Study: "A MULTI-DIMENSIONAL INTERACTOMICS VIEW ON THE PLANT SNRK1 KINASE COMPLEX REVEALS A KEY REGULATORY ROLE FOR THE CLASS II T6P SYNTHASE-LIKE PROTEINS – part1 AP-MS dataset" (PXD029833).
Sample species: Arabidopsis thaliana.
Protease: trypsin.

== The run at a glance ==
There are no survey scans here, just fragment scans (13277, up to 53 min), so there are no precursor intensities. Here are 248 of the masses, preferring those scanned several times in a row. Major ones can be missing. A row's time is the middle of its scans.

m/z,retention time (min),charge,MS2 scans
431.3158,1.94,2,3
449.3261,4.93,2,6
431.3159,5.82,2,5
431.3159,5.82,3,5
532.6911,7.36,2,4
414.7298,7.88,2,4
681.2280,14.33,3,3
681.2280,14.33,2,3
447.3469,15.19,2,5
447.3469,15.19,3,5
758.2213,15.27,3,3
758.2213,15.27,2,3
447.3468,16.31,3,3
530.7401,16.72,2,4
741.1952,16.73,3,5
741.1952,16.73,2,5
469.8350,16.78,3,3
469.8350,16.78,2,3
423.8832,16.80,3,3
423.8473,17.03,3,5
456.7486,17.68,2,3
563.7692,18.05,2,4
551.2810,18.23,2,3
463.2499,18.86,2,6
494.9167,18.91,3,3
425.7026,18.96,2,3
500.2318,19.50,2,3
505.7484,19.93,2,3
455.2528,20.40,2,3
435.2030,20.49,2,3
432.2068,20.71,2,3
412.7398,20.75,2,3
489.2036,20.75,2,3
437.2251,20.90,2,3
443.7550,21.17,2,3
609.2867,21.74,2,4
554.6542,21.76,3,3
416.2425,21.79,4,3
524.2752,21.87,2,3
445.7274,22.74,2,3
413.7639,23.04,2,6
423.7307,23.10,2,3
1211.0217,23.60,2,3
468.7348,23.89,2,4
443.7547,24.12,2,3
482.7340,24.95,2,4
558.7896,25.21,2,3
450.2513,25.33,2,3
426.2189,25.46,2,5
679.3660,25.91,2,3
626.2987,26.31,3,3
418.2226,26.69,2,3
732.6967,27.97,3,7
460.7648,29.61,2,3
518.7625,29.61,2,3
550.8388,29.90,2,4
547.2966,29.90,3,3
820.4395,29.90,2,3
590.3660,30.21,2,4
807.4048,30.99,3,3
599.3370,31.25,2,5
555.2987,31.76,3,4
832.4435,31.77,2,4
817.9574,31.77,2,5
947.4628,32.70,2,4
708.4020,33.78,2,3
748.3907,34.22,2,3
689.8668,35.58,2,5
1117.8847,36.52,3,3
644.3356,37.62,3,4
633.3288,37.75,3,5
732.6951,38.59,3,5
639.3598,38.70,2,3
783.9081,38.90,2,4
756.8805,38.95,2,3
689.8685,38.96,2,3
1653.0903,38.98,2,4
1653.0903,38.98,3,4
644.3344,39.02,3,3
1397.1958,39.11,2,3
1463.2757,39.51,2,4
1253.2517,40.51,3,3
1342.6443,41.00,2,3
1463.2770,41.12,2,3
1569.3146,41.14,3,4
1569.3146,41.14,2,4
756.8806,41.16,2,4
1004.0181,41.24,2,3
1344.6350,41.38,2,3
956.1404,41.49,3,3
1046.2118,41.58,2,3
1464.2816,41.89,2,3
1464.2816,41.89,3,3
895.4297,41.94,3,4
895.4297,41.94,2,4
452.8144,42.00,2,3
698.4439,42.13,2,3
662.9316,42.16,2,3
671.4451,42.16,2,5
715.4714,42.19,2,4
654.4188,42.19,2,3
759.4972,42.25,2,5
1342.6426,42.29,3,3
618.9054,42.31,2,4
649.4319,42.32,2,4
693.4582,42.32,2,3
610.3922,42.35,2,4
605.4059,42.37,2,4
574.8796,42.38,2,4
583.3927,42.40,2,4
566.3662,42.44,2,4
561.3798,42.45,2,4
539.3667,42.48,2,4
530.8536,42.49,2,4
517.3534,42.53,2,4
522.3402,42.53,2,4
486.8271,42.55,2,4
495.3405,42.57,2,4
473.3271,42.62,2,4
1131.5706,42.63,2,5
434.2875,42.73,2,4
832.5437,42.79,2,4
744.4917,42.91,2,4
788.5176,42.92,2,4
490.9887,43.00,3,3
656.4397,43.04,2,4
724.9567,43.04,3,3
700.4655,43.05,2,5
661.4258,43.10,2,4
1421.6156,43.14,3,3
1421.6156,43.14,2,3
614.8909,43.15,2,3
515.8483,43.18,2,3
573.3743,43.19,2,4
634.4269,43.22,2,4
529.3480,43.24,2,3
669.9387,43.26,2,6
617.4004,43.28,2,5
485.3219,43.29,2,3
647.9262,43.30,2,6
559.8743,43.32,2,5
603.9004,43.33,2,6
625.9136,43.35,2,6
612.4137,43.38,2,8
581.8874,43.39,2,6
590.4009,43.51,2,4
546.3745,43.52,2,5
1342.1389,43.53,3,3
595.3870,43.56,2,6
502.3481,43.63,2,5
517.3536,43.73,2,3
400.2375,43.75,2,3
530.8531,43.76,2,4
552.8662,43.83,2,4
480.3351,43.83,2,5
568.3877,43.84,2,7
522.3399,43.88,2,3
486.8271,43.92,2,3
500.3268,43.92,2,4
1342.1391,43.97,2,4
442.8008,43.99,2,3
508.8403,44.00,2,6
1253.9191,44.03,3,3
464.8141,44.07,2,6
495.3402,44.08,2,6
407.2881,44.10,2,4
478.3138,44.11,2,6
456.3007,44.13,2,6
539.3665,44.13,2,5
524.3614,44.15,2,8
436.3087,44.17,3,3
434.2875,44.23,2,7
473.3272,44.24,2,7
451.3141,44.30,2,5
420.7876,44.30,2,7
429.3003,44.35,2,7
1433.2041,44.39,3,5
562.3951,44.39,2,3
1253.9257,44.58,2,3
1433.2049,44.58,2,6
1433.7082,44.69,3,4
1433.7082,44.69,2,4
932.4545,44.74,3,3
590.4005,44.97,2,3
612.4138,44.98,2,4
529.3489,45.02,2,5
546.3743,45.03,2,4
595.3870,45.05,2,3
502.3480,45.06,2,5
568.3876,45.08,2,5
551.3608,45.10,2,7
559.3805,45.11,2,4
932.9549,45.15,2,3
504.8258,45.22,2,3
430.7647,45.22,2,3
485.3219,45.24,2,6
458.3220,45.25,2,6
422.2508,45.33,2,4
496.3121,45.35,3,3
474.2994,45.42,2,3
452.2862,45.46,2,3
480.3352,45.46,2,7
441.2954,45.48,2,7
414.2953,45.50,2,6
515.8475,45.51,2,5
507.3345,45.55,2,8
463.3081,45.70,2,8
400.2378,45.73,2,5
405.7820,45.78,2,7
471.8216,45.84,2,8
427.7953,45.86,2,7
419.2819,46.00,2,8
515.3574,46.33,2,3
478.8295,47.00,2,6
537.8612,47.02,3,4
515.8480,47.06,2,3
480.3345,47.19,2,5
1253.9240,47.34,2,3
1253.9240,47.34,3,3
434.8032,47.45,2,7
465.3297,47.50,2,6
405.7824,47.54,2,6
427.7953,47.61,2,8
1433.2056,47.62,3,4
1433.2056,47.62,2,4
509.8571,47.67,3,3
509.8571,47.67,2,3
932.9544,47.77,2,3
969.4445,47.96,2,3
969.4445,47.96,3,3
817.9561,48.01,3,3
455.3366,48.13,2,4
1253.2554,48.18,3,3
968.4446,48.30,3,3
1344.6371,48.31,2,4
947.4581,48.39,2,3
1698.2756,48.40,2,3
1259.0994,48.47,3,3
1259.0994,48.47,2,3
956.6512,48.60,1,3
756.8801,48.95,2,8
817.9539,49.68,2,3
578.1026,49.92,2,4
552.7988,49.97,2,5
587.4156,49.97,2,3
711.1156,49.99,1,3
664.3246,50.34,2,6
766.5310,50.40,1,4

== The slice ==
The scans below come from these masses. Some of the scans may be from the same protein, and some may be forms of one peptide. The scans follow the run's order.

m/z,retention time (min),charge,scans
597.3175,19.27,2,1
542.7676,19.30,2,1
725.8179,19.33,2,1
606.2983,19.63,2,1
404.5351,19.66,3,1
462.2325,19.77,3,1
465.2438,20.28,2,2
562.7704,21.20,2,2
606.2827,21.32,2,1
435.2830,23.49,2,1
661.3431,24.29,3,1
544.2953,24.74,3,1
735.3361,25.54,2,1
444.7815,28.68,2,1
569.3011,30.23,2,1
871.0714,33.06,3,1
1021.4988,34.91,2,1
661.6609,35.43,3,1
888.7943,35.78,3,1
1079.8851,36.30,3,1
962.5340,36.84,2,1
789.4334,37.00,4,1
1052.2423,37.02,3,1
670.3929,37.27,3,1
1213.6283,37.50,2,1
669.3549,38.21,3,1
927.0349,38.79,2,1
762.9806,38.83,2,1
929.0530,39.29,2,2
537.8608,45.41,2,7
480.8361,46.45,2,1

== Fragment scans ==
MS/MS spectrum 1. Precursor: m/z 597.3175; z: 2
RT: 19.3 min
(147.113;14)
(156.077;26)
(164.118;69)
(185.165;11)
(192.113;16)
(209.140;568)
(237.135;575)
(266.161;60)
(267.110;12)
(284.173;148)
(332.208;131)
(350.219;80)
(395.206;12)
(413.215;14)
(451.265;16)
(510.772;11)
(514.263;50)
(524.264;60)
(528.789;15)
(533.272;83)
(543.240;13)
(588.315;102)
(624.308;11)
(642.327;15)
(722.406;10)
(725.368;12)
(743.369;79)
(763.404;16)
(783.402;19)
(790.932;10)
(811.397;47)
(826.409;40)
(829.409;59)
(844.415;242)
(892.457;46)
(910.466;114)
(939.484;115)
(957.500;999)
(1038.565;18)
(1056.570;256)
Sequence: HVITTQTEHK (99%)
Fragment annotation:
| m/z | ion |
|---|---|
| 147.113 | y1+ |
| 284.173 | y2+ |
| 413.215 | y3+ |
| 514.263 | y4+ |
| 642.327 | y5+ |
| 743.369 | y6+ |
| 844.415 | y7+ |
| 957.500 | y8+ |
| 1056.570 | y9+ |
| 528.789 | y9++ |
| 237.135 | b2+ |
| 350.219 | b3+ |
| 451.265 | b4+ |
| 910.466 | b8+ |
| 524.264 | b9++ |
| 266.161 | y2-H2O+ |
| 395.206 | y3-H2O+ |
| 624.308 | y5-H2O+ |
| 826.409 | y7-H2O+ |
| 939.484 | y8-H2O+ |
| 1038.565 | y9-H2O+ |
| 332.208 | b3-H2O+ |
| 763.404 | b7-H2O+ |
| 892.457 | b8-H2O+ |
| 209.140 | a2+ |
| 588.315 | parent-H2O++ |
| 267.110 | internal EH |

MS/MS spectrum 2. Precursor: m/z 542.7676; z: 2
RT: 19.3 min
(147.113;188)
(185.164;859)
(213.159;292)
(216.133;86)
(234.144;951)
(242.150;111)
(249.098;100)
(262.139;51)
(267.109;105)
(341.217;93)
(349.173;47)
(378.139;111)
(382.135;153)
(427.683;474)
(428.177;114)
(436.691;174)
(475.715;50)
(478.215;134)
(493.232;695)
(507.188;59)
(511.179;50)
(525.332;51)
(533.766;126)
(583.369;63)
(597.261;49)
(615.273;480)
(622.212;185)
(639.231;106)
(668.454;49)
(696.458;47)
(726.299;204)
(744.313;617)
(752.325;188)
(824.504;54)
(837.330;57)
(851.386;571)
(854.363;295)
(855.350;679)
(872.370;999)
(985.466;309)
Sequence: VLQEHEDSK (99%)
Fragment annotation:
| m/z | ion |
|---|---|
| 147.113 | y1+ |
| 234.144 | y2+ |
| 349.173 | y3+ |
| 478.215 | y4+ |
| 615.273 | y5+ |
| 744.313 | y6+ |
| 872.370 | y7+ |
| 436.691 | y7++ |
| 985.466 | y8+ |
| 493.232 | y8++ |
| 213.159 | b2+ |
| 341.217 | b3+ |
| 851.386 | b7+ |
| 216.133 | y2-H2O+ |
| 597.261 | y5-H2O+ |
| 726.299 | y6-H2O+ |
| 854.363 | y7-H2O+ |
| 855.350 | y7-NH3+ |
| 427.683 | y7-H2O++ |
| 428.177 | y7-NH3++ |
| 185.164 | a2+ |
| 533.766 | parent-H2O++ |
| 242.150 | internal LQ |
| 249.098 | internal EH-H2O |
| 267.109 | internal EH |
| 382.135 | internal HED |
| 511.179 | internal EHED |

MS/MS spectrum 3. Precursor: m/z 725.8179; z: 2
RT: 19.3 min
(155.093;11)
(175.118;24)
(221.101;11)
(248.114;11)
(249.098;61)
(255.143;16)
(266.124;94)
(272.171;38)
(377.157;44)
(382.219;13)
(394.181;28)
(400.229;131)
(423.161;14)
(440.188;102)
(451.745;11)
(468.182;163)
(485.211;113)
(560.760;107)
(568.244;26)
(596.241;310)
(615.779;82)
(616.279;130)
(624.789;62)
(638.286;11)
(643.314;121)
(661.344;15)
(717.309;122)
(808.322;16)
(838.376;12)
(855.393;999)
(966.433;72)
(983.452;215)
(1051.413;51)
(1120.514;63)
Sequence: SDQHQPDQDQPR (99%)
Fragment annotation:
| m/z | ion |
|---|---|
| 175.118 | y1+ |
| 272.171 | y2+ |
| 400.229 | y3+ |
| 643.314 | y5+ |
| 855.393 | y7+ |
| 983.452 | y8+ |
| 1120.514 | y9+ |
| 560.760 | y9++ |
| 624.789 | y10++ |
| 468.182 | b4+ |
| 596.241 | b5+ |
| 808.322 | b7+ |
| 1051.413 | b9+ |
| 255.143 | y2-NH3+ |
| 382.219 | y3-H2O+ |
| 966.433 | y8-NH3+ |
| 615.779 | y10-H2O++ |
| 616.279 | y10-NH3++ |
| 440.188 | a4+ |
| 568.244 | a5+ |
| 717.309 | parent-NH3++ |
| 266.124 | internal QH |
| 394.181 | internal QHQ |

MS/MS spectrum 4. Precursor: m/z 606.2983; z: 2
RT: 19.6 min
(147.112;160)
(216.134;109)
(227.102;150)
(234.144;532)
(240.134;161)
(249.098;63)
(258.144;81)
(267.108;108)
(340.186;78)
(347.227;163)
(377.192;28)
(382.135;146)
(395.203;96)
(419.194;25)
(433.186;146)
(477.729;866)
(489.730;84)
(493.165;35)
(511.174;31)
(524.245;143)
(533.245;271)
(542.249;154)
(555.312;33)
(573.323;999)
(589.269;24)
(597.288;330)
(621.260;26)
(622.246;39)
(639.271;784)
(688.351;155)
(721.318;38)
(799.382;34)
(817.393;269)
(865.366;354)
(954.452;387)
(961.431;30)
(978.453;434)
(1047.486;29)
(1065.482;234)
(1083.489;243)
Sequence: KEHEDPEISK (99%)
Fragment annotation:
| m/z | ion |
|---|---|
| 147.112 | y1+ |
| 234.144 | y2+ |
| 347.227 | y3+ |
| 573.323 | y5+ |
| 688.351 | y6+ |
| 817.393 | y7+ |
| 954.452 | y8+ |
| 477.729 | y8++ |
| 1083.489 | y9+ |
| 542.249 | y9++ |
| 258.144 | b2+ |
| 395.203 | b3+ |
| 524.245 | b4+ |
| 639.271 | b5+ |
| 865.366 | b7+ |
| 433.186 | b7++ |
| 978.453 | b8+ |
| 489.730 | b8++ |
| 1065.482 | b9+ |
| 533.245 | b9++ |
| 216.134 | y2-H2O+ |
| 555.312 | y5-H2O+ |
| 799.382 | y7-H2O+ |
| 240.134 | b2-H2O+ |
| 377.192 | b3-H2O+ |
| 621.260 | b5-H2O+ |
| 622.246 | b5-NH3+ |
| 961.431 | b8-NH3+ |
| 597.288 | parent-H2O++ |
| 227.102 | internal PE |
| 249.098 | internal EH-H2O |
| 267.108 | internal EH |
| 340.186 | internal PEI |
| 382.135 | internal HED |
| 511.174 | internal EHED |

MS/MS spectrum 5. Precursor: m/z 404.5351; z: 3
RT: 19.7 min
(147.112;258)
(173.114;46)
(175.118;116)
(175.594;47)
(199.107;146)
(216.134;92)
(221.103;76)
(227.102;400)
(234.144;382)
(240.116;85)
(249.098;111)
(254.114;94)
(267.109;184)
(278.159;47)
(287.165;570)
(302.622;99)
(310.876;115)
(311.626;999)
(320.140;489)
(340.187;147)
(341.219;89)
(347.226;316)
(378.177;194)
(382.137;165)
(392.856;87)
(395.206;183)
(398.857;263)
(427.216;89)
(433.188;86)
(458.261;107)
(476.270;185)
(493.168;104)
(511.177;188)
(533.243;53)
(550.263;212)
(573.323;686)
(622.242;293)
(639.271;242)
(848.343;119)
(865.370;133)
Same neutral mass as scan 4, in a different charge state and at about the same time. The peaks in common include that scan's b5+, b7+, b7++, b9++, y1+, y2+, y3+ and y5+.
Sequence: KEHEDPEISK (99%)
Fragment annotation:
| m/z | ion |
|---|---|
| 147.112 | y1+ |
| 234.144 | y2+ |
| 347.226 | y3+ |
| 476.270 | y4+ |
| 573.323 | y5+ |
| 287.165 | y5++ |
| 395.206 | b3+ |
| 639.271 | b5+ |
| 320.140 | b5++ |
| 865.370 | b7+ |
| 433.188 | b7++ |
| 533.243 | b9++ |
| 216.134 | y2-H2O+ |
| 458.261 | y4-H2O+ |
| 278.159 | y5-H2O++ |
| 378.177 | b3-NH3+ |
| 254.114 | b4-NH3++ |
| 622.242 | b5-NH3+ |
| 311.626 | b5-NH3++ |
| 848.343 | b7-NH3+ |
| 398.857 | parent-NH3+++ |
| 199.107 | internal PE-CO |
| 227.102 | internal PE |
| 249.098 | internal EH-H2O |
| 267.109 | internal EH |
| 340.187 | internal PEI |
| 382.137 | internal HED |
| 427.216 | internal PEIS |
| 511.177 | internal EHED |

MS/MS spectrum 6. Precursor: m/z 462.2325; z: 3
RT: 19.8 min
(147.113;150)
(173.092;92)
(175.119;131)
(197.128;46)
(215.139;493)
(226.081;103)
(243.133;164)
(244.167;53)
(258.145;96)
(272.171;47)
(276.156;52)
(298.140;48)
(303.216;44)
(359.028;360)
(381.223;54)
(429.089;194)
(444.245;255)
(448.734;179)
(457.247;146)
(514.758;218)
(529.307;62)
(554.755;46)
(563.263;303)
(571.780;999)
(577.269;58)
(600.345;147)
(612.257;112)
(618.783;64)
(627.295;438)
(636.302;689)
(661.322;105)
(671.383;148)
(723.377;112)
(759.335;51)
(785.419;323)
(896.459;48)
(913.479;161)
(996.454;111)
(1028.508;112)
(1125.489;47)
Sequence: LENDQNARPAEK (99%)
Fragment annotation:
| m/z | ion |
|---|---|
| 147.113 | y1+ |
| 276.156 | y2+ |
| 444.245 | y4+ |
| 600.345 | y5+ |
| 671.383 | y6+ |
| 785.419 | y7+ |
| 913.479 | y8+ |
| 457.247 | y8++ |
| 1028.508 | y9+ |
| 514.758 | y9++ |
| 571.780 | y10++ |
| 636.302 | y11++ |
| 243.133 | b2+ |
| 258.145 | y2-H2O+ |
| 896.459 | y8-NH3+ |
| 448.734 | y8-NH3++ |
| 563.263 | y10-NH3++ |
| 627.295 | y11-H2O++ |
| 215.139 | a2+ |
| 298.140 | internal PAE |

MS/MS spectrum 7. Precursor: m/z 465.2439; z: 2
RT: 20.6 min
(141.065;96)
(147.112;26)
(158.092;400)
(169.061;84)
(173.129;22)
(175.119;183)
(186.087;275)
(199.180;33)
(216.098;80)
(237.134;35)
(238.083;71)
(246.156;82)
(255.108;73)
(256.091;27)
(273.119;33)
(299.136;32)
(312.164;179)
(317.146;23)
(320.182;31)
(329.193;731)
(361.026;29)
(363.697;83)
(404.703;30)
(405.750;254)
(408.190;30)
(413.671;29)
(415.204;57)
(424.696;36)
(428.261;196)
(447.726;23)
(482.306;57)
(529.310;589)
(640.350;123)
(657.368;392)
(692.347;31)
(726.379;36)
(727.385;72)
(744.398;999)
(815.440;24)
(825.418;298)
Sequence: NASQTVPGR (99%)
Fragment annotation:
| m/z | ion |
|---|---|
| 175.119 | y1+ |
| 329.193 | y3+ |
| 428.261 | y4+ |
| 529.310 | y5+ |
| 657.368 | y6+ |
| 744.398 | y7+ |
| 815.440 | y8+ |
| 186.087 | b2+ |
| 273.119 | b3+ |
| 312.164 | y3-NH3+ |
| 320.182 | y6-H2O++ |
| 363.697 | y7-H2O++ |
| 169.061 | b2-NH3+ |
| 255.108 | b3-H2O+ |
| 256.091 | b3-NH3+ |
| 158.092 | a2+ |
| 216.098 | internal SQ |
| 299.136 | internal SQT-H2O |
| 317.146 | internal SQT |

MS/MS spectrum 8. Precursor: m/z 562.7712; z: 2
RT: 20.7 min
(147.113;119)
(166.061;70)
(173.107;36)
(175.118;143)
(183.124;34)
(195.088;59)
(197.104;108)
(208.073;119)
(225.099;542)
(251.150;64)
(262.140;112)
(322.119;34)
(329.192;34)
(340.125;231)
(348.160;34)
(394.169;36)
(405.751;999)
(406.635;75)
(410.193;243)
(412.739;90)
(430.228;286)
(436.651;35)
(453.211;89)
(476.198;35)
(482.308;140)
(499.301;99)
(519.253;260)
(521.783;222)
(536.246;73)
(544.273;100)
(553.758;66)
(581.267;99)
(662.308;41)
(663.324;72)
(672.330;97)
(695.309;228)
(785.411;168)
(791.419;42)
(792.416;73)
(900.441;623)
Sequence: SHDLQNPADK (99%)
Fragment annotation:
| m/z | ion |
|---|---|
| 147.113 | y1+ |
| 262.140 | y2+ |
| 430.228 | y4+ |
| 544.273 | y5+ |
| 672.330 | y6+ |
| 785.411 | y7+ |
| 900.441 | y8+ |
| 519.253 | y9++ |
| 225.099 | b2+ |
| 340.125 | b3+ |
| 453.211 | b4+ |
| 581.267 | b5+ |
| 695.309 | b6+ |
| 348.160 | b6++ |
| 197.104 | a2+ |

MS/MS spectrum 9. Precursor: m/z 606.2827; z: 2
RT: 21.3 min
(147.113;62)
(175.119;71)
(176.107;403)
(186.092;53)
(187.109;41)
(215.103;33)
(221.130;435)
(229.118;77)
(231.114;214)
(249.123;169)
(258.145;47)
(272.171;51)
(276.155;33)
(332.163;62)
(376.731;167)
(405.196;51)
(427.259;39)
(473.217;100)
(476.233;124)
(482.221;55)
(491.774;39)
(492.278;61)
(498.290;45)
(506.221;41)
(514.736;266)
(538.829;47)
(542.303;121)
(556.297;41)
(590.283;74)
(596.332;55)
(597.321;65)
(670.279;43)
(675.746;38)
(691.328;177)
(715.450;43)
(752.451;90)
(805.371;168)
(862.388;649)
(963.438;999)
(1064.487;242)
Sequence: FTTGNTNAEEK (99%)
Fragment annotation:
| m/z | ion |
|---|---|
| 147.113 | y1+ |
| 276.155 | y2+ |
| 405.196 | y3+ |
| 476.233 | y4+ |
| 590.283 | y5+ |
| 691.328 | y6+ |
| 805.371 | y7+ |
| 862.388 | y8+ |
| 963.438 | y9+ |
| 482.221 | y9++ |
| 1064.487 | y10+ |
| 249.123 | b2+ |
| 258.145 | y2-H2O+ |
| 473.217 | y9-H2O++ |
| 231.114 | b2-H2O+ |
| 332.163 | b3-H2O+ |
| 221.130 | a2+ |

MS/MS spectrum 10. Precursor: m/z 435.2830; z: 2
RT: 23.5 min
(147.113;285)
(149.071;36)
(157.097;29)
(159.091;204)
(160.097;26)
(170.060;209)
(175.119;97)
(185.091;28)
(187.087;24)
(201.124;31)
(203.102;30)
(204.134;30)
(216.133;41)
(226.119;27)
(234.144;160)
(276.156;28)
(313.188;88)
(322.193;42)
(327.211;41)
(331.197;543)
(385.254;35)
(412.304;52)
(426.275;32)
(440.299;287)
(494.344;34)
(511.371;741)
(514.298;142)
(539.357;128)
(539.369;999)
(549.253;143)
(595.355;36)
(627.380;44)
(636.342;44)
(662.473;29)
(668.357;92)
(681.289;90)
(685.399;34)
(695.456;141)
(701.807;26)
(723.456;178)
Sequence: RGILVPSK (98%)
Fragment annotation:
| m/z | ion |
|---|---|
| 147.113 | y1+ |
| 234.144 | y2+ |
| 331.197 | y3+ |
| 327.211 | b3+ |
| 440.299 | b4+ |
| 539.369 | b5+ |
| 723.456 | b7+ |
| 216.133 | y2-H2O+ |
| 313.188 | y3-H2O+ |
| 695.456 | y7-H2O+ |
| 412.304 | a4+ |
| 511.371 | a5+ |
| 426.275 | parent-H2O++ |
| 157.097 | internal PS-CO |
| 185.091 | internal PS |

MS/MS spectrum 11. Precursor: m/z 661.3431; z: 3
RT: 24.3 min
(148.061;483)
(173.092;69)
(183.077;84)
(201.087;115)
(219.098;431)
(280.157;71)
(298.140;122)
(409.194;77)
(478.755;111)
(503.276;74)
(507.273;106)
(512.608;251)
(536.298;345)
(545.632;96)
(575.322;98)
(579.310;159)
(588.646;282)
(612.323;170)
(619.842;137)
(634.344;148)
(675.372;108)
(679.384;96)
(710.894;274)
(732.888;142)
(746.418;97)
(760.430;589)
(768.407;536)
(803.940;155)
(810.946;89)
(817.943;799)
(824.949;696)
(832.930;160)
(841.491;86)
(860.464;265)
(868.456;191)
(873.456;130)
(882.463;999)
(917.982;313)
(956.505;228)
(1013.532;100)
Sequence: DHRPISLHGPKPEAVEAE (99%)
Fragment annotation:
| m/z | ion |
|---|---|
| 148.061 | y1+ |
| 219.098 | y2+ |
| 409.194 | b3+ |
| 956.505 | b8+ |
| 478.755 | b8++ |
| 1013.532 | b9+ |
| 507.273 | b9++ |
| 619.842 | b11++ |
| 732.888 | b13++ |
| 768.407 | b14++ |
| 817.943 | b15++ |
| 882.463 | b16++ |
| 917.982 | b17++ |
| 201.087 | y2-H2O+ |
| 873.456 | b16-H2O++ |
| 298.140 | internal PEA |

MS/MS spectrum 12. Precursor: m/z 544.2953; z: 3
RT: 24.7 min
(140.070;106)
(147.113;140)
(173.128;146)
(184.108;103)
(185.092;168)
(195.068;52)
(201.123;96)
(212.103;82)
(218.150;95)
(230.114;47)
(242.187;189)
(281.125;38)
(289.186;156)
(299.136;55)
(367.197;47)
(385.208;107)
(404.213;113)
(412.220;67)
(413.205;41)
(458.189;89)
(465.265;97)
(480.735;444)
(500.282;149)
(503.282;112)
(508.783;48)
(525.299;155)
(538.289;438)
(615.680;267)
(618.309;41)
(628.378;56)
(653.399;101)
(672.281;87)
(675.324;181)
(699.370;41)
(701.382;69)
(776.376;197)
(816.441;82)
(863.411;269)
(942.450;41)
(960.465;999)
Sequence: QTSILKPSTGDVDAAK (99%)
Fragment annotation:
| m/z | ion |
|---|---|
| 147.113 | y1+ |
| 218.150 | y2+ |
| 289.186 | y3+ |
| 404.213 | y4+ |
| 503.282 | y5+ |
| 618.309 | y6+ |
| 675.324 | y7+ |
| 776.376 | y8+ |
| 863.411 | y9+ |
| 960.465 | y10+ |
| 480.735 | y10++ |
| 701.382 | y14++ |
| 230.114 | b2+ |
| 201.123 | y2-NH3+ |
| 942.450 | y10-H2O+ |
| 212.103 | b2-H2O+ |
| 299.136 | b3-H2O+ |
| 412.220 | b4-H2O+ |
| 413.205 | b4-NH3+ |
| 525.299 | b5-H2O+ |
| 653.399 | b6-H2O+ |
| 538.289 | parent-H2O+++ |
| 185.092 | internal PS |
| 242.187 | internal LK |
| 458.189 | internal PSTGD |

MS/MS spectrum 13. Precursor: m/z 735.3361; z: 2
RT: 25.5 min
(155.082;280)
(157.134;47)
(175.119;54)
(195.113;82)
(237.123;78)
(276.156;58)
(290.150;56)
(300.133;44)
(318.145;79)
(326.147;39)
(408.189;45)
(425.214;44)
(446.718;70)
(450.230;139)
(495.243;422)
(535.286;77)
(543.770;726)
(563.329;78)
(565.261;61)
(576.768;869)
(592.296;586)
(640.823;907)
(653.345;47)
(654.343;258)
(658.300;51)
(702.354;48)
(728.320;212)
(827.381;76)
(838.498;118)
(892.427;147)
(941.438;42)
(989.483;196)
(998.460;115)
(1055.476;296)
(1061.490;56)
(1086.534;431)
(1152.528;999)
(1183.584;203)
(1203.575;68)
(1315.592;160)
Sequence: GPYPGGNVYDTSSR (99%)
Fragment annotation:
| m/z | ion |
|---|---|
| 175.119 | y1+ |
| 450.230 | y4+ |
| 565.261 | y5+ |
| 728.320 | y6+ |
| 827.381 | y7+ |
| 941.438 | y8+ |
| 998.460 | y9+ |
| 1055.476 | y10+ |
| 1152.528 | y11+ |
| 576.768 | y11++ |
| 1315.592 | y12+ |
| 658.300 | y12++ |
| 155.082 | b2+ |
| 318.145 | b3+ |
| 300.133 | b3-H2O+ |
| 290.150 | a3+ |
| 326.147 | internal PGGN |
| 425.214 | internal PGGNV |

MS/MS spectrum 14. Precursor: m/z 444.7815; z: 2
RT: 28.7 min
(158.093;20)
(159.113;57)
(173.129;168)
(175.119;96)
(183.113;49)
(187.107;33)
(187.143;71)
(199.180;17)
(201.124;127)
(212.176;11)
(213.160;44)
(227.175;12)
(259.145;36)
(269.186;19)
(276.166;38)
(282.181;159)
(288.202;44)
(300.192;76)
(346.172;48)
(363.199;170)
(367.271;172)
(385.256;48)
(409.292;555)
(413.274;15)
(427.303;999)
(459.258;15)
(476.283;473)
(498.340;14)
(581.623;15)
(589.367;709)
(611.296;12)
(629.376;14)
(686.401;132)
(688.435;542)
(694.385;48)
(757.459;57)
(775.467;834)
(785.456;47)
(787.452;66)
Sequence: ISVLLSTR (99%)
Fragment annotation:
| m/z | ion |
|---|---|
| 175.119 | y1+ |
| 276.166 | y2+ |
| 363.199 | y3+ |
| 476.283 | y4+ |
| 589.367 | y5+ |
| 688.435 | y6+ |
| 775.467 | y7+ |
| 201.124 | b2+ |
| 300.192 | b3+ |
| 413.274 | b4+ |
| 158.093 | y1-NH3+ |
| 346.172 | y3-NH3+ |
| 459.258 | y4-NH3+ |
| 757.459 | y7-H2O+ |
| 183.113 | b2-H2O+ |
| 282.181 | b3-H2O+ |
| 173.129 | a2+ |
| 159.113 | internal SV-CO |
| 187.107 | internal SV |
| 199.180 | internal LL-CO |
| 213.160 | internal VL |
| 227.175 | internal LL |

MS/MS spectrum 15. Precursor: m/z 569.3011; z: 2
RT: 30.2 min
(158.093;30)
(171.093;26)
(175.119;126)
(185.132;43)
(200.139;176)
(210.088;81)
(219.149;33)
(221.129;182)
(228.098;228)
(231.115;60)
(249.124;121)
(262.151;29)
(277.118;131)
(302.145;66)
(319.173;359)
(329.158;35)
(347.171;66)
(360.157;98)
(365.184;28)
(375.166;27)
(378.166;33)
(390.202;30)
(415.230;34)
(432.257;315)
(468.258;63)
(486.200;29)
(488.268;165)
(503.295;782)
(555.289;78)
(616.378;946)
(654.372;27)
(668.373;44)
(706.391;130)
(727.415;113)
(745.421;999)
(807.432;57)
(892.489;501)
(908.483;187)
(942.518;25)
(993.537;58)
Sequence: GSTFELAIGSR (99%)
Fragment annotation:
| m/z | ion |
|---|---|
| 175.119 | y1+ |
| 262.151 | y2+ |
| 319.173 | y3+ |
| 432.257 | y4+ |
| 503.295 | y5+ |
| 616.378 | y6+ |
| 745.421 | y7+ |
| 892.489 | y8+ |
| 993.537 | y9+ |
| 158.093 | y1-NH3+ |
| 302.145 | y3-NH3+ |
| 415.230 | y4-NH3+ |
| 727.415 | y7-H2O+ |
| 488.268 | y9-H2O++ |
| 228.098 | b3-H2O+ |
| 375.166 | b4-H2O+ |
| 221.129 | internal TF-CO |
| 249.124 | internal TF |
| 277.118 | internal FE |
| 360.157 | internal TFE-H2O |
| 378.166 | internal TFE |
| 390.202 | internal FEL |

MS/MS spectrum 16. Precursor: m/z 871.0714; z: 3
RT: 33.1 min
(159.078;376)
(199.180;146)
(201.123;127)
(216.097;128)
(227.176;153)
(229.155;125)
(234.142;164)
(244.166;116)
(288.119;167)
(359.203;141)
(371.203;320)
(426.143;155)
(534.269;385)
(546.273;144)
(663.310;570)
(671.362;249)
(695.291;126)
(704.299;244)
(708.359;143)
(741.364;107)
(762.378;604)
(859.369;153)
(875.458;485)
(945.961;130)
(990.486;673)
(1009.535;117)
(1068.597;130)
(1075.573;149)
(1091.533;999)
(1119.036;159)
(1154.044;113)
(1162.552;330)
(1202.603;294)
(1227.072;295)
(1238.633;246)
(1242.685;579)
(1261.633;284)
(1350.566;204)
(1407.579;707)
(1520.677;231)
Sequence: SAESFAEHFTNEGLTDLVEYHSK (99%)
Fragment annotation:
| m/z | ion |
|---|---|
| 234.142 | y2+ |
| 371.203 | y3+ |
| 534.269 | y4+ |
| 663.310 | y5+ |
| 762.378 | y6+ |
| 875.458 | y7+ |
| 990.486 | y8+ |
| 1091.533 | y9+ |
| 546.273 | y9++ |
| 1261.633 | y11+ |
| 1119.036 | y19++ |
| 1162.552 | y20++ |
| 1227.072 | y21++ |
| 159.078 | b2+ |
| 288.119 | b3+ |
| 859.369 | b8+ |
| 1350.566 | b12+ |
| 1407.579 | b13+ |
| 704.299 | b13++ |
| 1520.677 | b14+ |
| 1154.044 | y20-NH3++ |
| 695.291 | b13-H2O++ |
| 216.097 | internal TN |

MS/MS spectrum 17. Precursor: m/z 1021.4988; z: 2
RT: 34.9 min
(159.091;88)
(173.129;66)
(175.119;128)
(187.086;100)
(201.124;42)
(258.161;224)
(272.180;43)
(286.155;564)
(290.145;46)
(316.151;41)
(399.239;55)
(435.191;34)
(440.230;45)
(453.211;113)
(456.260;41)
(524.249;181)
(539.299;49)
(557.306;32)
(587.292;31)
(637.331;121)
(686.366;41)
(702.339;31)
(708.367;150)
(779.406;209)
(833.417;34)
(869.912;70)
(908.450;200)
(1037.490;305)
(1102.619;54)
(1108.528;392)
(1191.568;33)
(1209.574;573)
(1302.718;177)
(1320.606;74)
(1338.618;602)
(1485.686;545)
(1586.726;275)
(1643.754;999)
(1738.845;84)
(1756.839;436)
Sequence: VWLGTFETAEEAALAYDR (99%)
Fragment annotation:
| m/z | ion |
|---|---|
| 175.119 | y1+ |
| 290.145 | y2+ |
| 453.211 | y3+ |
| 524.249 | y4+ |
| 637.331 | y5+ |
| 708.367 | y6+ |
| 779.406 | y7+ |
| 908.450 | y8+ |
| 1037.490 | y9+ |
| 1108.528 | y10+ |
| 1209.574 | y11+ |
| 1338.618 | y12+ |
| 1485.686 | y13+ |
| 1586.726 | y14+ |
| 1643.754 | y15+ |
| 1756.839 | y16+ |
| 286.155 | b2+ |
| 399.239 | b3+ |
| 456.260 | b4+ |
| 557.306 | b5+ |
| 833.417 | b7+ |
| 1191.568 | y11-H2O+ |
| 1320.606 | y12-H2O+ |
| 869.912 | y16-H2O++ |
| 539.299 | b5-H2O+ |
| 686.366 | b6-H2O+ |
| 258.161 | a2+ |
| 159.091 | Imm-W |

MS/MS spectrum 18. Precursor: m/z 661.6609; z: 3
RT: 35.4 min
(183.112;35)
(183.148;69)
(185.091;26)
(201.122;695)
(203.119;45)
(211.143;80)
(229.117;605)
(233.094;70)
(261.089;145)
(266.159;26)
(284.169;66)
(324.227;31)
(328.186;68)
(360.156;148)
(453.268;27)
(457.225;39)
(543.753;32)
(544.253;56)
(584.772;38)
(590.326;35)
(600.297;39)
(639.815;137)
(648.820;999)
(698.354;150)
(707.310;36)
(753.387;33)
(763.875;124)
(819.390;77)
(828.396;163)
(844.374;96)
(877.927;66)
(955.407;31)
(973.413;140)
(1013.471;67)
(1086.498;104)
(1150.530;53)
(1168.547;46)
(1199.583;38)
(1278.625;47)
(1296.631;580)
Sequence: DLVEMVPLIEHYMEHK (99%)
Fragment annotation:
| m/z | ion |
|---|---|
| 284.169 | y2+ |
| 544.253 | y4+ |
| 707.310 | y5+ |
| 844.374 | y6+ |
| 973.413 | y7+ |
| 1086.498 | y8+ |
| 543.753 | y8++ |
| 1199.583 | y9+ |
| 600.297 | y9++ |
| 1296.631 | y10+ |
| 648.820 | y10++ |
| 698.354 | y11++ |
| 763.875 | y12++ |
| 828.396 | y13++ |
| 877.927 | y14++ |
| 229.117 | b2+ |
| 328.186 | b3+ |
| 457.225 | b4+ |
| 266.159 | y2-H2O+ |
| 955.407 | y7-H2O+ |
| 1278.625 | y10-H2O+ |
| 639.815 | y10-H2O++ |
| 819.390 | y13-H2O++ |
| 201.122 | a2+ |
| 183.148 | internal PL-CO |
| 211.143 | internal PL |
| 233.094 | internal EM-CO |
| 261.089 | internal EM |
| 324.227 | internal PLI |
| 360.156 | internal VEM |
| 453.268 | internal PLIE |
| 590.326 | internal PLIEH |
| 753.387 | internal PLIEHY |

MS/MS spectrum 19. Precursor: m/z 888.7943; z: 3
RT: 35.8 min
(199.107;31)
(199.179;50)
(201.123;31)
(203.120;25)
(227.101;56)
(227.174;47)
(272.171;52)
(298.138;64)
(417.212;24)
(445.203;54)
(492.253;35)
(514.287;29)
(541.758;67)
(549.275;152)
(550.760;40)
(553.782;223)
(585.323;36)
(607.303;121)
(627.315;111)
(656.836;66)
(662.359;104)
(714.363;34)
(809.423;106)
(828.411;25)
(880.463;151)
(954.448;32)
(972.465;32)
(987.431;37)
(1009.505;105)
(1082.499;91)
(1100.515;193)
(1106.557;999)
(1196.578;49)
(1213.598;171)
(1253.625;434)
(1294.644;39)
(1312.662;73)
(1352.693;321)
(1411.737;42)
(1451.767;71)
Sequence: LLSEAAENGSQLVVFPEAFIGGYPR (99%)
Fragment annotation:
| m/z | ion |
|---|---|
| 272.171 | y2+ |
| 492.253 | y4+ |
| 549.275 | y5+ |
| 662.359 | y6+ |
| 809.423 | y7+ |
| 880.463 | y8+ |
| 1009.505 | y9+ |
| 1106.557 | y10+ |
| 553.782 | y10++ |
| 1253.625 | y11+ |
| 627.315 | y11++ |
| 1352.693 | y12+ |
| 1451.767 | y13+ |
| 227.174 | b2+ |
| 514.287 | b5+ |
| 585.323 | b6+ |
| 714.363 | b7+ |
| 828.411 | b8+ |
| 972.465 | b10+ |
| 1100.515 | b11+ |
| 1213.598 | b12+ |
| 1312.662 | b13+ |
| 1411.737 | b14+ |
| 954.448 | b10-H2O+ |
| 1082.499 | b11-H2O+ |
| 1196.578 | b12-NH3+ |
| 199.179 | a2+ |
| 199.107 | internal PE-CO |
| 201.123 | internal LS |
| 227.101 | internal PE |
| 298.138 | internal PEA |
| 445.203 | internal FPEA |

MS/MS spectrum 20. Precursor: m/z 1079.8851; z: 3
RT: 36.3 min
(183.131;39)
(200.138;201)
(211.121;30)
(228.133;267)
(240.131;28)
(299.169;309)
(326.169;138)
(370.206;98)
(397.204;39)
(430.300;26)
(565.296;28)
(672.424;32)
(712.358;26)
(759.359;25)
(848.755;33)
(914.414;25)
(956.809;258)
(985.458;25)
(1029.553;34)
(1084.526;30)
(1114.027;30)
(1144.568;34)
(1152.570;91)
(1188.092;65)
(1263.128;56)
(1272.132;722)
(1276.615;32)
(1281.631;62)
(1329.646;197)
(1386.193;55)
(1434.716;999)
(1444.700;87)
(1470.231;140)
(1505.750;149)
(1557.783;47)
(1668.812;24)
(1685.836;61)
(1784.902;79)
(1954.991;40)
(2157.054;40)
Sequence: NIAAPLDPAAFSDAVVQIYHDNAGDLELVAK (99%)
Fragment annotation:
| m/z | ion |
|---|---|
| 430.300 | y4+ |
| 672.424 | y6+ |
| 1029.553 | y10+ |
| 1144.568 | y11+ |
| 1281.631 | y12+ |
| 1444.700 | y13+ |
| 1557.783 | y14+ |
| 1685.836 | y15+ |
| 1784.902 | y16+ |
| 1954.991 | y18+ |
| 2157.054 | y20+ |
| 1152.570 | y21++ |
| 1188.092 | y22++ |
| 1272.132 | y24++ |
| 1329.646 | y25++ |
| 1386.193 | y26++ |
| 1434.716 | y27++ |
| 1470.231 | y28++ |
| 1505.750 | y29++ |
| 228.133 | b2+ |
| 299.169 | b3+ |
| 370.206 | b4+ |
| 1668.812 | y15-NH3+ |
| 1263.128 | y24-H2O++ |
| 200.138 | a2+ |
| 240.131 | internal AAP |
| 326.169 | internal PLD |
| 397.204 | internal APLD |
| 565.296 | internal PLDPAA |

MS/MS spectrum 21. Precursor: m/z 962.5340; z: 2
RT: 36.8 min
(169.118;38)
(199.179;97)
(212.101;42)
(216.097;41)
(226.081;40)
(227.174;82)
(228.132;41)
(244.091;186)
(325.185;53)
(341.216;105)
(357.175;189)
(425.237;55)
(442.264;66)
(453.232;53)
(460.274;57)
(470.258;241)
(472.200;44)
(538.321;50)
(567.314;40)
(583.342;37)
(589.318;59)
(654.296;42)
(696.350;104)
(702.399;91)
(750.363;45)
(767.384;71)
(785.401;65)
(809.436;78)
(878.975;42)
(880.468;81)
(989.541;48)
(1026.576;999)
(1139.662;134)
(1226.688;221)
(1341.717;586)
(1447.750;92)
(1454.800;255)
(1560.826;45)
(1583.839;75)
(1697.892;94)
Sequence: ILNEIDSLPNILEEIAK (99%)
Fragment annotation:
| m/z | ion |
|---|---|
| 460.274 | y4+ |
| 589.318 | y5+ |
| 702.399 | y6+ |
| 1026.576 | y9+ |
| 1139.662 | y10+ |
| 1226.688 | y11+ |
| 1341.717 | y12+ |
| 1454.800 | y13+ |
| 1583.839 | y14+ |
| 1697.892 | y15+ |
| 227.174 | b2+ |
| 341.216 | b3+ |
| 470.258 | b4+ |
| 583.342 | b5+ |
| 785.401 | b7+ |
| 442.264 | y4-H2O+ |
| 453.232 | b4-NH3+ |
| 767.384 | b7-H2O+ |
| 880.468 | b8-H2O+ |
| 1447.750 | b13-NH3+ |
| 199.179 | a2+ |
| 212.101 | internal PN |
| 216.097 | internal NE-CO |
| 226.081 | internal NE-H2O |
| 228.132 | internal LN |
| 244.091 | internal NE |
| 325.185 | internal LPN |
| 357.175 | internal LNE |
| 472.200 | internal NEID |
| 567.314 | internal PNILE |
| 696.350 | internal PNILEE |

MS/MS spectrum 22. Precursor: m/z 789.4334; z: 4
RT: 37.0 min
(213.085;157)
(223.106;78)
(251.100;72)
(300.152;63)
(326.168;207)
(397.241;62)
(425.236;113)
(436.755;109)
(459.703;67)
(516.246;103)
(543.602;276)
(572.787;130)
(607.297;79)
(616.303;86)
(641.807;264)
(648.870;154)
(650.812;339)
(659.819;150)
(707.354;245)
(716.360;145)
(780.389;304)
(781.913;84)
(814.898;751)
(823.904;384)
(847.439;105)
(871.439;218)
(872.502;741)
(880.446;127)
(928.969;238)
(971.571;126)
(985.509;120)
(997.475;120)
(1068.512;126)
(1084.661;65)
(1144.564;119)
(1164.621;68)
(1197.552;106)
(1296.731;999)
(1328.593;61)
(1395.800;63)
Sequence: TQHDAHLDLLSSLQSIVPDIVPSLDLSLK (90%)
Fragment annotation:
| m/z | ion |
|---|---|
| 872.502 | y8+ |
| 436.755 | y8++ |
| 971.571 | y9+ |
| 1084.661 | y10+ |
| 1296.731 | y12+ |
| 648.870 | y12++ |
| 1395.800 | y13+ |
| 459.703 | b8++ |
| 516.246 | b9++ |
| 1144.564 | b10+ |
| 572.787 | b10++ |
| 616.303 | b11++ |
| 659.819 | b12++ |
| 716.360 | b13++ |
| 780.389 | b14++ |
| 823.904 | b15++ |
| 880.446 | b16++ |
| 213.085 | b2-NH3+ |
| 607.297 | b11-H2O++ |
| 650.812 | b12-H2O++ |
| 707.354 | b13-H2O++ |
| 814.898 | b15-H2O++ |
| 871.439 | b16-H2O++ |
| 326.168 | internal PDI |
| 397.241 | internal SIVP |
| 425.236 | internal IVPD |
Likely also present: SYMEATDGTSIEFK [z=2] - b2+ 251.100, y9+ 997.475, y10+ 1068.512, y11+ 1197.552, y12+ 1328.593

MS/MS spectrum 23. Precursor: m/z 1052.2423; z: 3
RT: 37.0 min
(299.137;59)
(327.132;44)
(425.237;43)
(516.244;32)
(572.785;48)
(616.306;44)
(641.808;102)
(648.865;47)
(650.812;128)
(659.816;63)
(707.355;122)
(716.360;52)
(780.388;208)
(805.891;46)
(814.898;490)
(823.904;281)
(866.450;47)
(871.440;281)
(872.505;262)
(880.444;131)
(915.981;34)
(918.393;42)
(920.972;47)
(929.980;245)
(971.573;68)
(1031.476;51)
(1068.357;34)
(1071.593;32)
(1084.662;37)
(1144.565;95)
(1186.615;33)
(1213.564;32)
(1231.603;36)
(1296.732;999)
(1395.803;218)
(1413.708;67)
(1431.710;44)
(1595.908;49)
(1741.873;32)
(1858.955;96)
The same neutral mass as scan 22, at another charge and at about the same time. Recurring here: that scan's b15++, b16++, y8+, y9+, y10+, y12+, y12++ and y13+.
Sequence: TQHDAHLDLLSSLQSIVPDIVPSLDLSLK (90%)
Fragment annotation:
| m/z | ion |
|---|---|
| 872.505 | y8+ |
| 971.573 | y9+ |
| 1084.662 | y10+ |
| 1296.732 | y12+ |
| 648.865 | y12++ |
| 1395.803 | y13+ |
| 1595.908 | y15+ |
| 918.393 | b8+ |
| 1031.476 | b9+ |
| 516.244 | b9++ |
| 1144.565 | b10+ |
| 572.785 | b10++ |
| 1231.603 | b11+ |
| 616.306 | b11++ |
| 659.816 | b12++ |
| 1431.710 | b13+ |
| 716.360 | b13++ |
| 780.388 | b14++ |
| 823.904 | b15++ |
| 880.444 | b16++ |
| 1858.955 | b17+ |
| 929.980 | b17++ |
| 650.812 | b12-H2O++ |
| 1413.708 | b13-H2O+ |
| 707.355 | b13-H2O++ |
| 814.898 | b15-H2O++ |
| 1741.873 | b16-H2O+ |
| 871.440 | b16-H2O++ |
| 920.972 | b17-H2O++ |
| 425.237 | internal IVPD |

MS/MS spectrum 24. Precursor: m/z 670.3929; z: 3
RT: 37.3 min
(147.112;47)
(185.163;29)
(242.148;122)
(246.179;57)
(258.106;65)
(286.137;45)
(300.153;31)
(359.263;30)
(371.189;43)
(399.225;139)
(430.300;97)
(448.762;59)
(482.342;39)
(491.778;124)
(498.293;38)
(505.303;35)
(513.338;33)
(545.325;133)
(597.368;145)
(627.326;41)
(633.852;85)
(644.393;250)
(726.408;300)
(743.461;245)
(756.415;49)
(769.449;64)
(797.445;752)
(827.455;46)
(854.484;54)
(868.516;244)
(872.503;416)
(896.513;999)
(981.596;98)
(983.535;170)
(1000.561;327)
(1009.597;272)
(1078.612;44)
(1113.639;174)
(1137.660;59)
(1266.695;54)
Sequence: RLLVDEAVLQEVVDALVK (99%)
Fragment annotation:
| m/z | ion |
|---|---|
| 147.112 | y1+ |
| 246.179 | y2+ |
| 359.263 | y3+ |
| 430.300 | y4+ |
| 545.325 | y5+ |
| 644.393 | y6+ |
| 743.461 | y7+ |
| 872.503 | y8+ |
| 1000.561 | y9+ |
| 1113.639 | y10+ |
| 482.342 | b4+ |
| 597.368 | b5+ |
| 726.408 | b6+ |
| 797.445 | b7+ |
| 399.225 | b7++ |
| 896.513 | b8+ |
| 448.762 | b8++ |
| 1009.597 | b9+ |
| 505.303 | b9++ |
| 1137.660 | b10+ |
| 1266.695 | b11+ |
| 633.852 | b11++ |
| 854.484 | y8-H2O+ |
| 983.535 | y9-NH3+ |
| 491.778 | y9-H2O++ |
| 769.449 | a7+ |
| 868.516 | a8+ |
| 981.596 | a9+ |
| 242.148 | internal LQ |
| 258.106 | internal QE |
| 286.137 | internal VDA |
| 300.153 | internal EAV |
| 371.189 | internal LQE |

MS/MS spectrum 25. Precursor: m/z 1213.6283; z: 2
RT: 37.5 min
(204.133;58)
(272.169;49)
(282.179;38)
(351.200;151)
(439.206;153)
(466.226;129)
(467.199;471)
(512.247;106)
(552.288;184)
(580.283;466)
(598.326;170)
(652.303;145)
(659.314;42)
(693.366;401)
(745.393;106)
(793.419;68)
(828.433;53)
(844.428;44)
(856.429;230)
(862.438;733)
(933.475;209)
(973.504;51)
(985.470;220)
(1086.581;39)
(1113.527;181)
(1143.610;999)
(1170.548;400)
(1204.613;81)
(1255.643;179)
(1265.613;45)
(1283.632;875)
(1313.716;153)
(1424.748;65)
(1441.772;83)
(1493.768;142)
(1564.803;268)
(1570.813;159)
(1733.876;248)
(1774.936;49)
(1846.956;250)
Sequence: (-17.03)-QAFHILYEQGIPLAPLWDFGK (99%)
Fragment annotation:
| m/z | ion |
|---|---|
| 204.133 | y2+ |
| 351.200 | y3+ |
| 466.226 | y4+ |
| 652.303 | y5+ |
| 862.438 | y7+ |
| 933.475 | y8+ |
| 1143.610 | y10+ |
| 1313.716 | y12+ |
| 1441.772 | y13+ |
| 1570.813 | y14+ |
| 1733.876 | y15+ |
| 1846.956 | y16+ |
| 467.199 | b4+ |
| 580.283 | b5+ |
| 693.366 | b6+ |
| 856.429 | b7+ |
| 985.470 | b8+ |
| 1113.527 | b9+ |
| 1170.548 | b10+ |
| 1283.632 | b11+ |
| 1493.768 | b13+ |
| 1564.803 | b14+ |
| 1774.936 | b16+ |
| 844.428 | y7-H2O+ |
| 1424.748 | y13-NH3+ |
| 1265.613 | b11-H2O+ |
| 439.206 | a4+ |
| 552.288 | a5+ |
| 828.433 | a7+ |
| 1255.643 | a11+ |
| 1204.613 | parent-H2O++ |
| 282.179 | internal PLA |
| 512.247 | internal PLWD |
| 659.314 | internal PLWDF |

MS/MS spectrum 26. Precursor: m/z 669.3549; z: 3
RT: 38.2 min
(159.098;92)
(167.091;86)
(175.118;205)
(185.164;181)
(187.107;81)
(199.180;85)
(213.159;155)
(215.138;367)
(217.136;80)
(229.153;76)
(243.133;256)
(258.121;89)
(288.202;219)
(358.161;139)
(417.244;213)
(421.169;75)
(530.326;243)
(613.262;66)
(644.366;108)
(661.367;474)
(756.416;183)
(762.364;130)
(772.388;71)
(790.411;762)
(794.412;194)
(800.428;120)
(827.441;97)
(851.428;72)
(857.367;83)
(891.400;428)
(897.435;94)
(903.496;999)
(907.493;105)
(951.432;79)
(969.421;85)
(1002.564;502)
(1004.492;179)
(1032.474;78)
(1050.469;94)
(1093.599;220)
Sequence: LEDLYEQIVLEMIELR (99%)
Fragment annotation:
| m/z | ion |
|---|---|
| 175.118 | y1+ |
| 288.202 | y2+ |
| 417.244 | y3+ |
| 530.326 | y4+ |
| 661.367 | y5+ |
| 790.411 | y6+ |
| 903.496 | y7+ |
| 1002.564 | y8+ |
| 243.133 | b2+ |
| 358.161 | b3+ |
| 891.400 | b7+ |
| 1004.492 | b8+ |
| 772.388 | y6-H2O+ |
| 215.138 | a2+ |
| 185.164 | internal IV-CO |
| 213.159 | internal IV |
| 421.169 | internal YEQ |

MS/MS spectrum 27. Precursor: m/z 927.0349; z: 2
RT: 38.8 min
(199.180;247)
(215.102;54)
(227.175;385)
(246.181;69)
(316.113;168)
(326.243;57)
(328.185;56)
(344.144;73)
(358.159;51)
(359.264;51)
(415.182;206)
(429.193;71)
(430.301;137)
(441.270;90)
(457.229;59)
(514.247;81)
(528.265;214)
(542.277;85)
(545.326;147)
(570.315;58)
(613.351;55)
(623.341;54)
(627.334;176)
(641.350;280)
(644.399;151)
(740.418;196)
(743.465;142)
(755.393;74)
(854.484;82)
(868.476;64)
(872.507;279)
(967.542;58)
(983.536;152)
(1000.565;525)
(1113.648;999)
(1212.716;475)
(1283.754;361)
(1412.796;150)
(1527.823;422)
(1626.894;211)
Compared with scan 24, this peptide measures about 156.10 Da lighter. The peaks in common include scan 24's y3+, y4+, y5+, y6+, y7+, y8+, y9+ and y10+. Shifted by that mass: scan 24's b4+ to 326.243 (b3+ here), b5+ to 441.270 (b4+ here), b6+ to 570.315 (b5+ here), b7+ to 641.350 (b6+ here), b8+ to 740.418 (b7+ here).
Sequence: LLVDEAVLQEVVDALVK (99%)
Fragment annotation:
| m/z | ion |
|---|---|
| 246.181 | y2+ |
| 359.264 | y3+ |
| 430.301 | y4+ |
| 545.326 | y5+ |
| 644.399 | y6+ |
| 743.465 | y7+ |
| 872.507 | y8+ |
| 1000.565 | y9+ |
| 1113.648 | y10+ |
| 1212.716 | y11+ |
| 1283.754 | y12+ |
| 1412.796 | y13+ |
| 1527.823 | y14+ |
| 1626.894 | y15+ |
| 227.175 | b2+ |
| 326.243 | b3+ |
| 441.270 | b4+ |
| 570.315 | b5+ |
| 641.350 | b6+ |
| 740.418 | b7+ |
| 983.536 | y9-NH3+ |
| 623.341 | b6-H2O+ |
| 199.180 | a2+ |
| 613.351 | a6+ |
| 215.102 | internal VD |
| 316.113 | internal DEA |
| 328.185 | internal LVD |
| 344.144 | internal VDE |
| 415.182 | internal VDEA |
| 457.229 | internal LVDE |

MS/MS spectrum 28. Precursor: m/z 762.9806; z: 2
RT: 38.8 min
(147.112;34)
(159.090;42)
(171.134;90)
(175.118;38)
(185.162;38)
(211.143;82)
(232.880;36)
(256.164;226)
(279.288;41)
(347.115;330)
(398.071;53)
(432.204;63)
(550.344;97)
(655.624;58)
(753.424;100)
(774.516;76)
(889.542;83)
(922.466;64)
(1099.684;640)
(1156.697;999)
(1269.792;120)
Sequence: VGVLGPLDFILILR (90%)
Fragment annotation:
| m/z | ion |
|---|---|
| 175.118 | y1+ |
| 774.516 | y6+ |
| 889.542 | y7+ |
| 1099.684 | y9+ |
| 550.344 | y9++ |
| 1156.697 | y10+ |
| 1269.792 | y11+ |
| 256.164 | b3+ |
| 211.143 | internal PL |

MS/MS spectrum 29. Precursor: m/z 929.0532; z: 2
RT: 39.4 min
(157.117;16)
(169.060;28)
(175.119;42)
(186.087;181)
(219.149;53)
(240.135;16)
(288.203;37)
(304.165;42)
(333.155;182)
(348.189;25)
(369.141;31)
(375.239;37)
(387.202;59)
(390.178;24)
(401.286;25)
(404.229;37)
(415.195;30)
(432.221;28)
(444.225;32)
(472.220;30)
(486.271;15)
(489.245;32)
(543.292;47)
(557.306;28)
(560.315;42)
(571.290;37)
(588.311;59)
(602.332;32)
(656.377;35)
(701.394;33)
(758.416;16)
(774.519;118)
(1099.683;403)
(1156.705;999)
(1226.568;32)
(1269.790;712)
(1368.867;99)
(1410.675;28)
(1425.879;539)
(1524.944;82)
Against scan 28, the neutral mass is about 332.15 Da heavier. Shared peaks include that scan's y1+, y6+, y9+, y10+ and y11+. Moved by the same mass: scan 28's b3+ to 588.311 (b6+ here).
Sequence: GQFVGVLGPLDFILILR (99%)
Fragment annotation:
| m/z | ion |
|---|---|
| 175.119 | y1+ |
| 288.203 | y2+ |
| 401.286 | y3+ |
| 774.519 | y6+ |
| 1099.683 | y9+ |
| 1156.705 | y10+ |
| 1269.790 | y11+ |
| 1368.867 | y12+ |
| 1425.879 | y13+ |
| 1524.944 | y14+ |
| 186.087 | b2+ |
| 333.155 | b3+ |
| 432.221 | b4+ |
| 489.245 | b5+ |
| 588.311 | b6+ |
| 701.394 | b7+ |
| 758.416 | b8+ |
| 169.060 | b2-NH3+ |
| 415.195 | b4-NH3+ |
| 472.220 | b5-NH3+ |
| 571.290 | b6-NH3+ |
| 404.229 | a4+ |
| 560.315 | a6+ |
| 304.165 | internal FVG |

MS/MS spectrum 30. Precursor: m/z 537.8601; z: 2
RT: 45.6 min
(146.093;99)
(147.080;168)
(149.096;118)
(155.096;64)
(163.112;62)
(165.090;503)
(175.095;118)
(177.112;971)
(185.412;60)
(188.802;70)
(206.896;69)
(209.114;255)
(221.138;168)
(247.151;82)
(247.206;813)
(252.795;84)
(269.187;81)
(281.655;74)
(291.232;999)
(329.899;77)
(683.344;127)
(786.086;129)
Sequence: no peptide assigned

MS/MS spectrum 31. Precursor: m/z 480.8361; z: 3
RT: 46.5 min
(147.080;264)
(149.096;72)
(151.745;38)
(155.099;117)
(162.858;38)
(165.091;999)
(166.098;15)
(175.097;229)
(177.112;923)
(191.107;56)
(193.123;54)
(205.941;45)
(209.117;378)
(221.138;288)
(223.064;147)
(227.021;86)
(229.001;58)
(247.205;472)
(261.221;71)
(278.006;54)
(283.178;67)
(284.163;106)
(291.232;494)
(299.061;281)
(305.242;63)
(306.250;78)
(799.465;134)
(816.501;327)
Sequence: none found

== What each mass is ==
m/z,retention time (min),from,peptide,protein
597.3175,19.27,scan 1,HVITTQTEHK,NIFS1
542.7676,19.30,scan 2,VLQEHEDSK,Transcription factor 25 (A0A178VSX5)
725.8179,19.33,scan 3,SDQHQPDQDQPR,ERF113
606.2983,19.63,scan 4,KEHEDPEISK,Small acidic protein-like domain-containing protein (A0A5S9XLF1)
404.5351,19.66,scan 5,KEHEDPEISK,Small acidic protein-like domain-containing protein (A0A5S9XLF1)
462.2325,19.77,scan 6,LENDQNARPAEK,MTA
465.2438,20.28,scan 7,NASQTVPGR,MBP2C
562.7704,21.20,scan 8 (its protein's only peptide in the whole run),SHDLQNPADK,DM2 domain-containing protein (A0A384LAY0) (rests on one peptide)
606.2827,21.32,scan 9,FTTGNTNAEEK,a variant or close relative of Small acidic protein-like domain-containing protein (A0A5S9XLF1)
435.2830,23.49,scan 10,RGILVPSK,At2g40430
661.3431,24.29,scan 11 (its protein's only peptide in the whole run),DHRPISLHGPKPEAVEAE,At3g18410 (rests on one peptide)
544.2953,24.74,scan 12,QTSILKPSTGDVDAAK,Small acidic protein-like domain-containing protein (A0A5S9XLF1)
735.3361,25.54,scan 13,GPYPGGNVYDTSSR,hypothetical protein (A0A7G2FG86)
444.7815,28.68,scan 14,ISVLLSTR,SNF4
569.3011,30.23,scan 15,GSTFELAIGSR,NIT4
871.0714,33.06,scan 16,SAESFAEHFTNEGLTDLVEYHSK,Gb|AAD26879.1 (Q9FG63)
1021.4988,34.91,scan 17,VWLGTFETAEEAALAYDR,ERF113
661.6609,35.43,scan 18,DLVEMVPLIEHYMEHK,MBP2C
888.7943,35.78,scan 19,LLSEAAENGSQLVVFPEAFIGGYPR,NIT4
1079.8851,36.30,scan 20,NIAAPLDPAAFSDAVVQIYHDNAGDLELVAK,Gb|AAD26879.1 (Q9FG63)
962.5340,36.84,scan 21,ILNEIDSLPNILEEIAK,At2g40430
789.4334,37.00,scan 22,TQHDAHLDLLSSLQSIVPDIVPSLDLSLK,MTA
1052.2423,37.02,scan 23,TQHDAHLDLLSSLQSIVPDIVPSLDLSLK,MTA
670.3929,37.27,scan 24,RLLVDEAVLQEVVDALVK,At3g13160
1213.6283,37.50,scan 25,(-17.03)-QAFHILYEQGIPLAPLWDFGK,SNF4
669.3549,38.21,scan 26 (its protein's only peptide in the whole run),LEDLYEQIVLEMIELR,SMU1 (rests on one peptide)
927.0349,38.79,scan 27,LLVDEAVLQEVVDALVK,At3g13160
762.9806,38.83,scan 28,VGVLGPLDFILILR,SNF4
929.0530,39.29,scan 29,GQFVGVLGPLDFILILR,SNF4
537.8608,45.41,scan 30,unlabelled,-
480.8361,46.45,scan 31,unlabelled,-

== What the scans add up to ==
- Scans 3 and 17: 2 peptides of Ethylene-responsive transcription factor ERF113 (ERF113, Q9LYU3). These scans cover residues 24-35 and 63-80 of its 212 residues.
- Scans 4, 5, 9 and 12: 3 peptides of Small acidic protein-like domain-containing protein (C24_LOCUS15931, A0A5S9XLF1) or of its close relatives.
- Scans 6, 22 and 23: 2 peptides of N(6)-adenosine-methyltransferase MT-A70-like (MTA, O82486). These scans cover residues 26-54 and 148-159 of its 685 residues.
- Scans 7 and 18: 2 peptides of Protein MICROTUBULE BINDING PROTEIN 2C (MBP2C, Q9LEZ4). These scans cover residues 55-70 and 98-106 of its 326 residues.
- Scans 10 and 21: 2 peptides of Ribosome biogenesis protein NOP53 (At2g40430, O22892). These scans cover residues 345-361 and 430-437 of its 442 residues.
- Scans 14, 25, 28 and 29: 4 peptides of Sucrose nonfermenting 4-like protein (SNF4, Q944A6). These scans cover residues 153-160 and 183-220 of its 487 residues.
- Scans 15 and 19: 2 peptides of Bifunctional nitrilase/nitrile hydratase NIT4 (NIT4, P46011). These scans cover residues 60-95 of its 355 residues.
- Scans 16 and 20: 2 peptides of Gb|AAD26879.1 (Q9FG63). These scans cover residues 38-68 and 242-264 of its 429 residues.
- Scans 24 and 27: 2 peptides of Small ribosomal subunit protein mS79 (rPPR3b) (At3g13160, Q9LK57). These scans cover residues 347-364 of its 394 residues.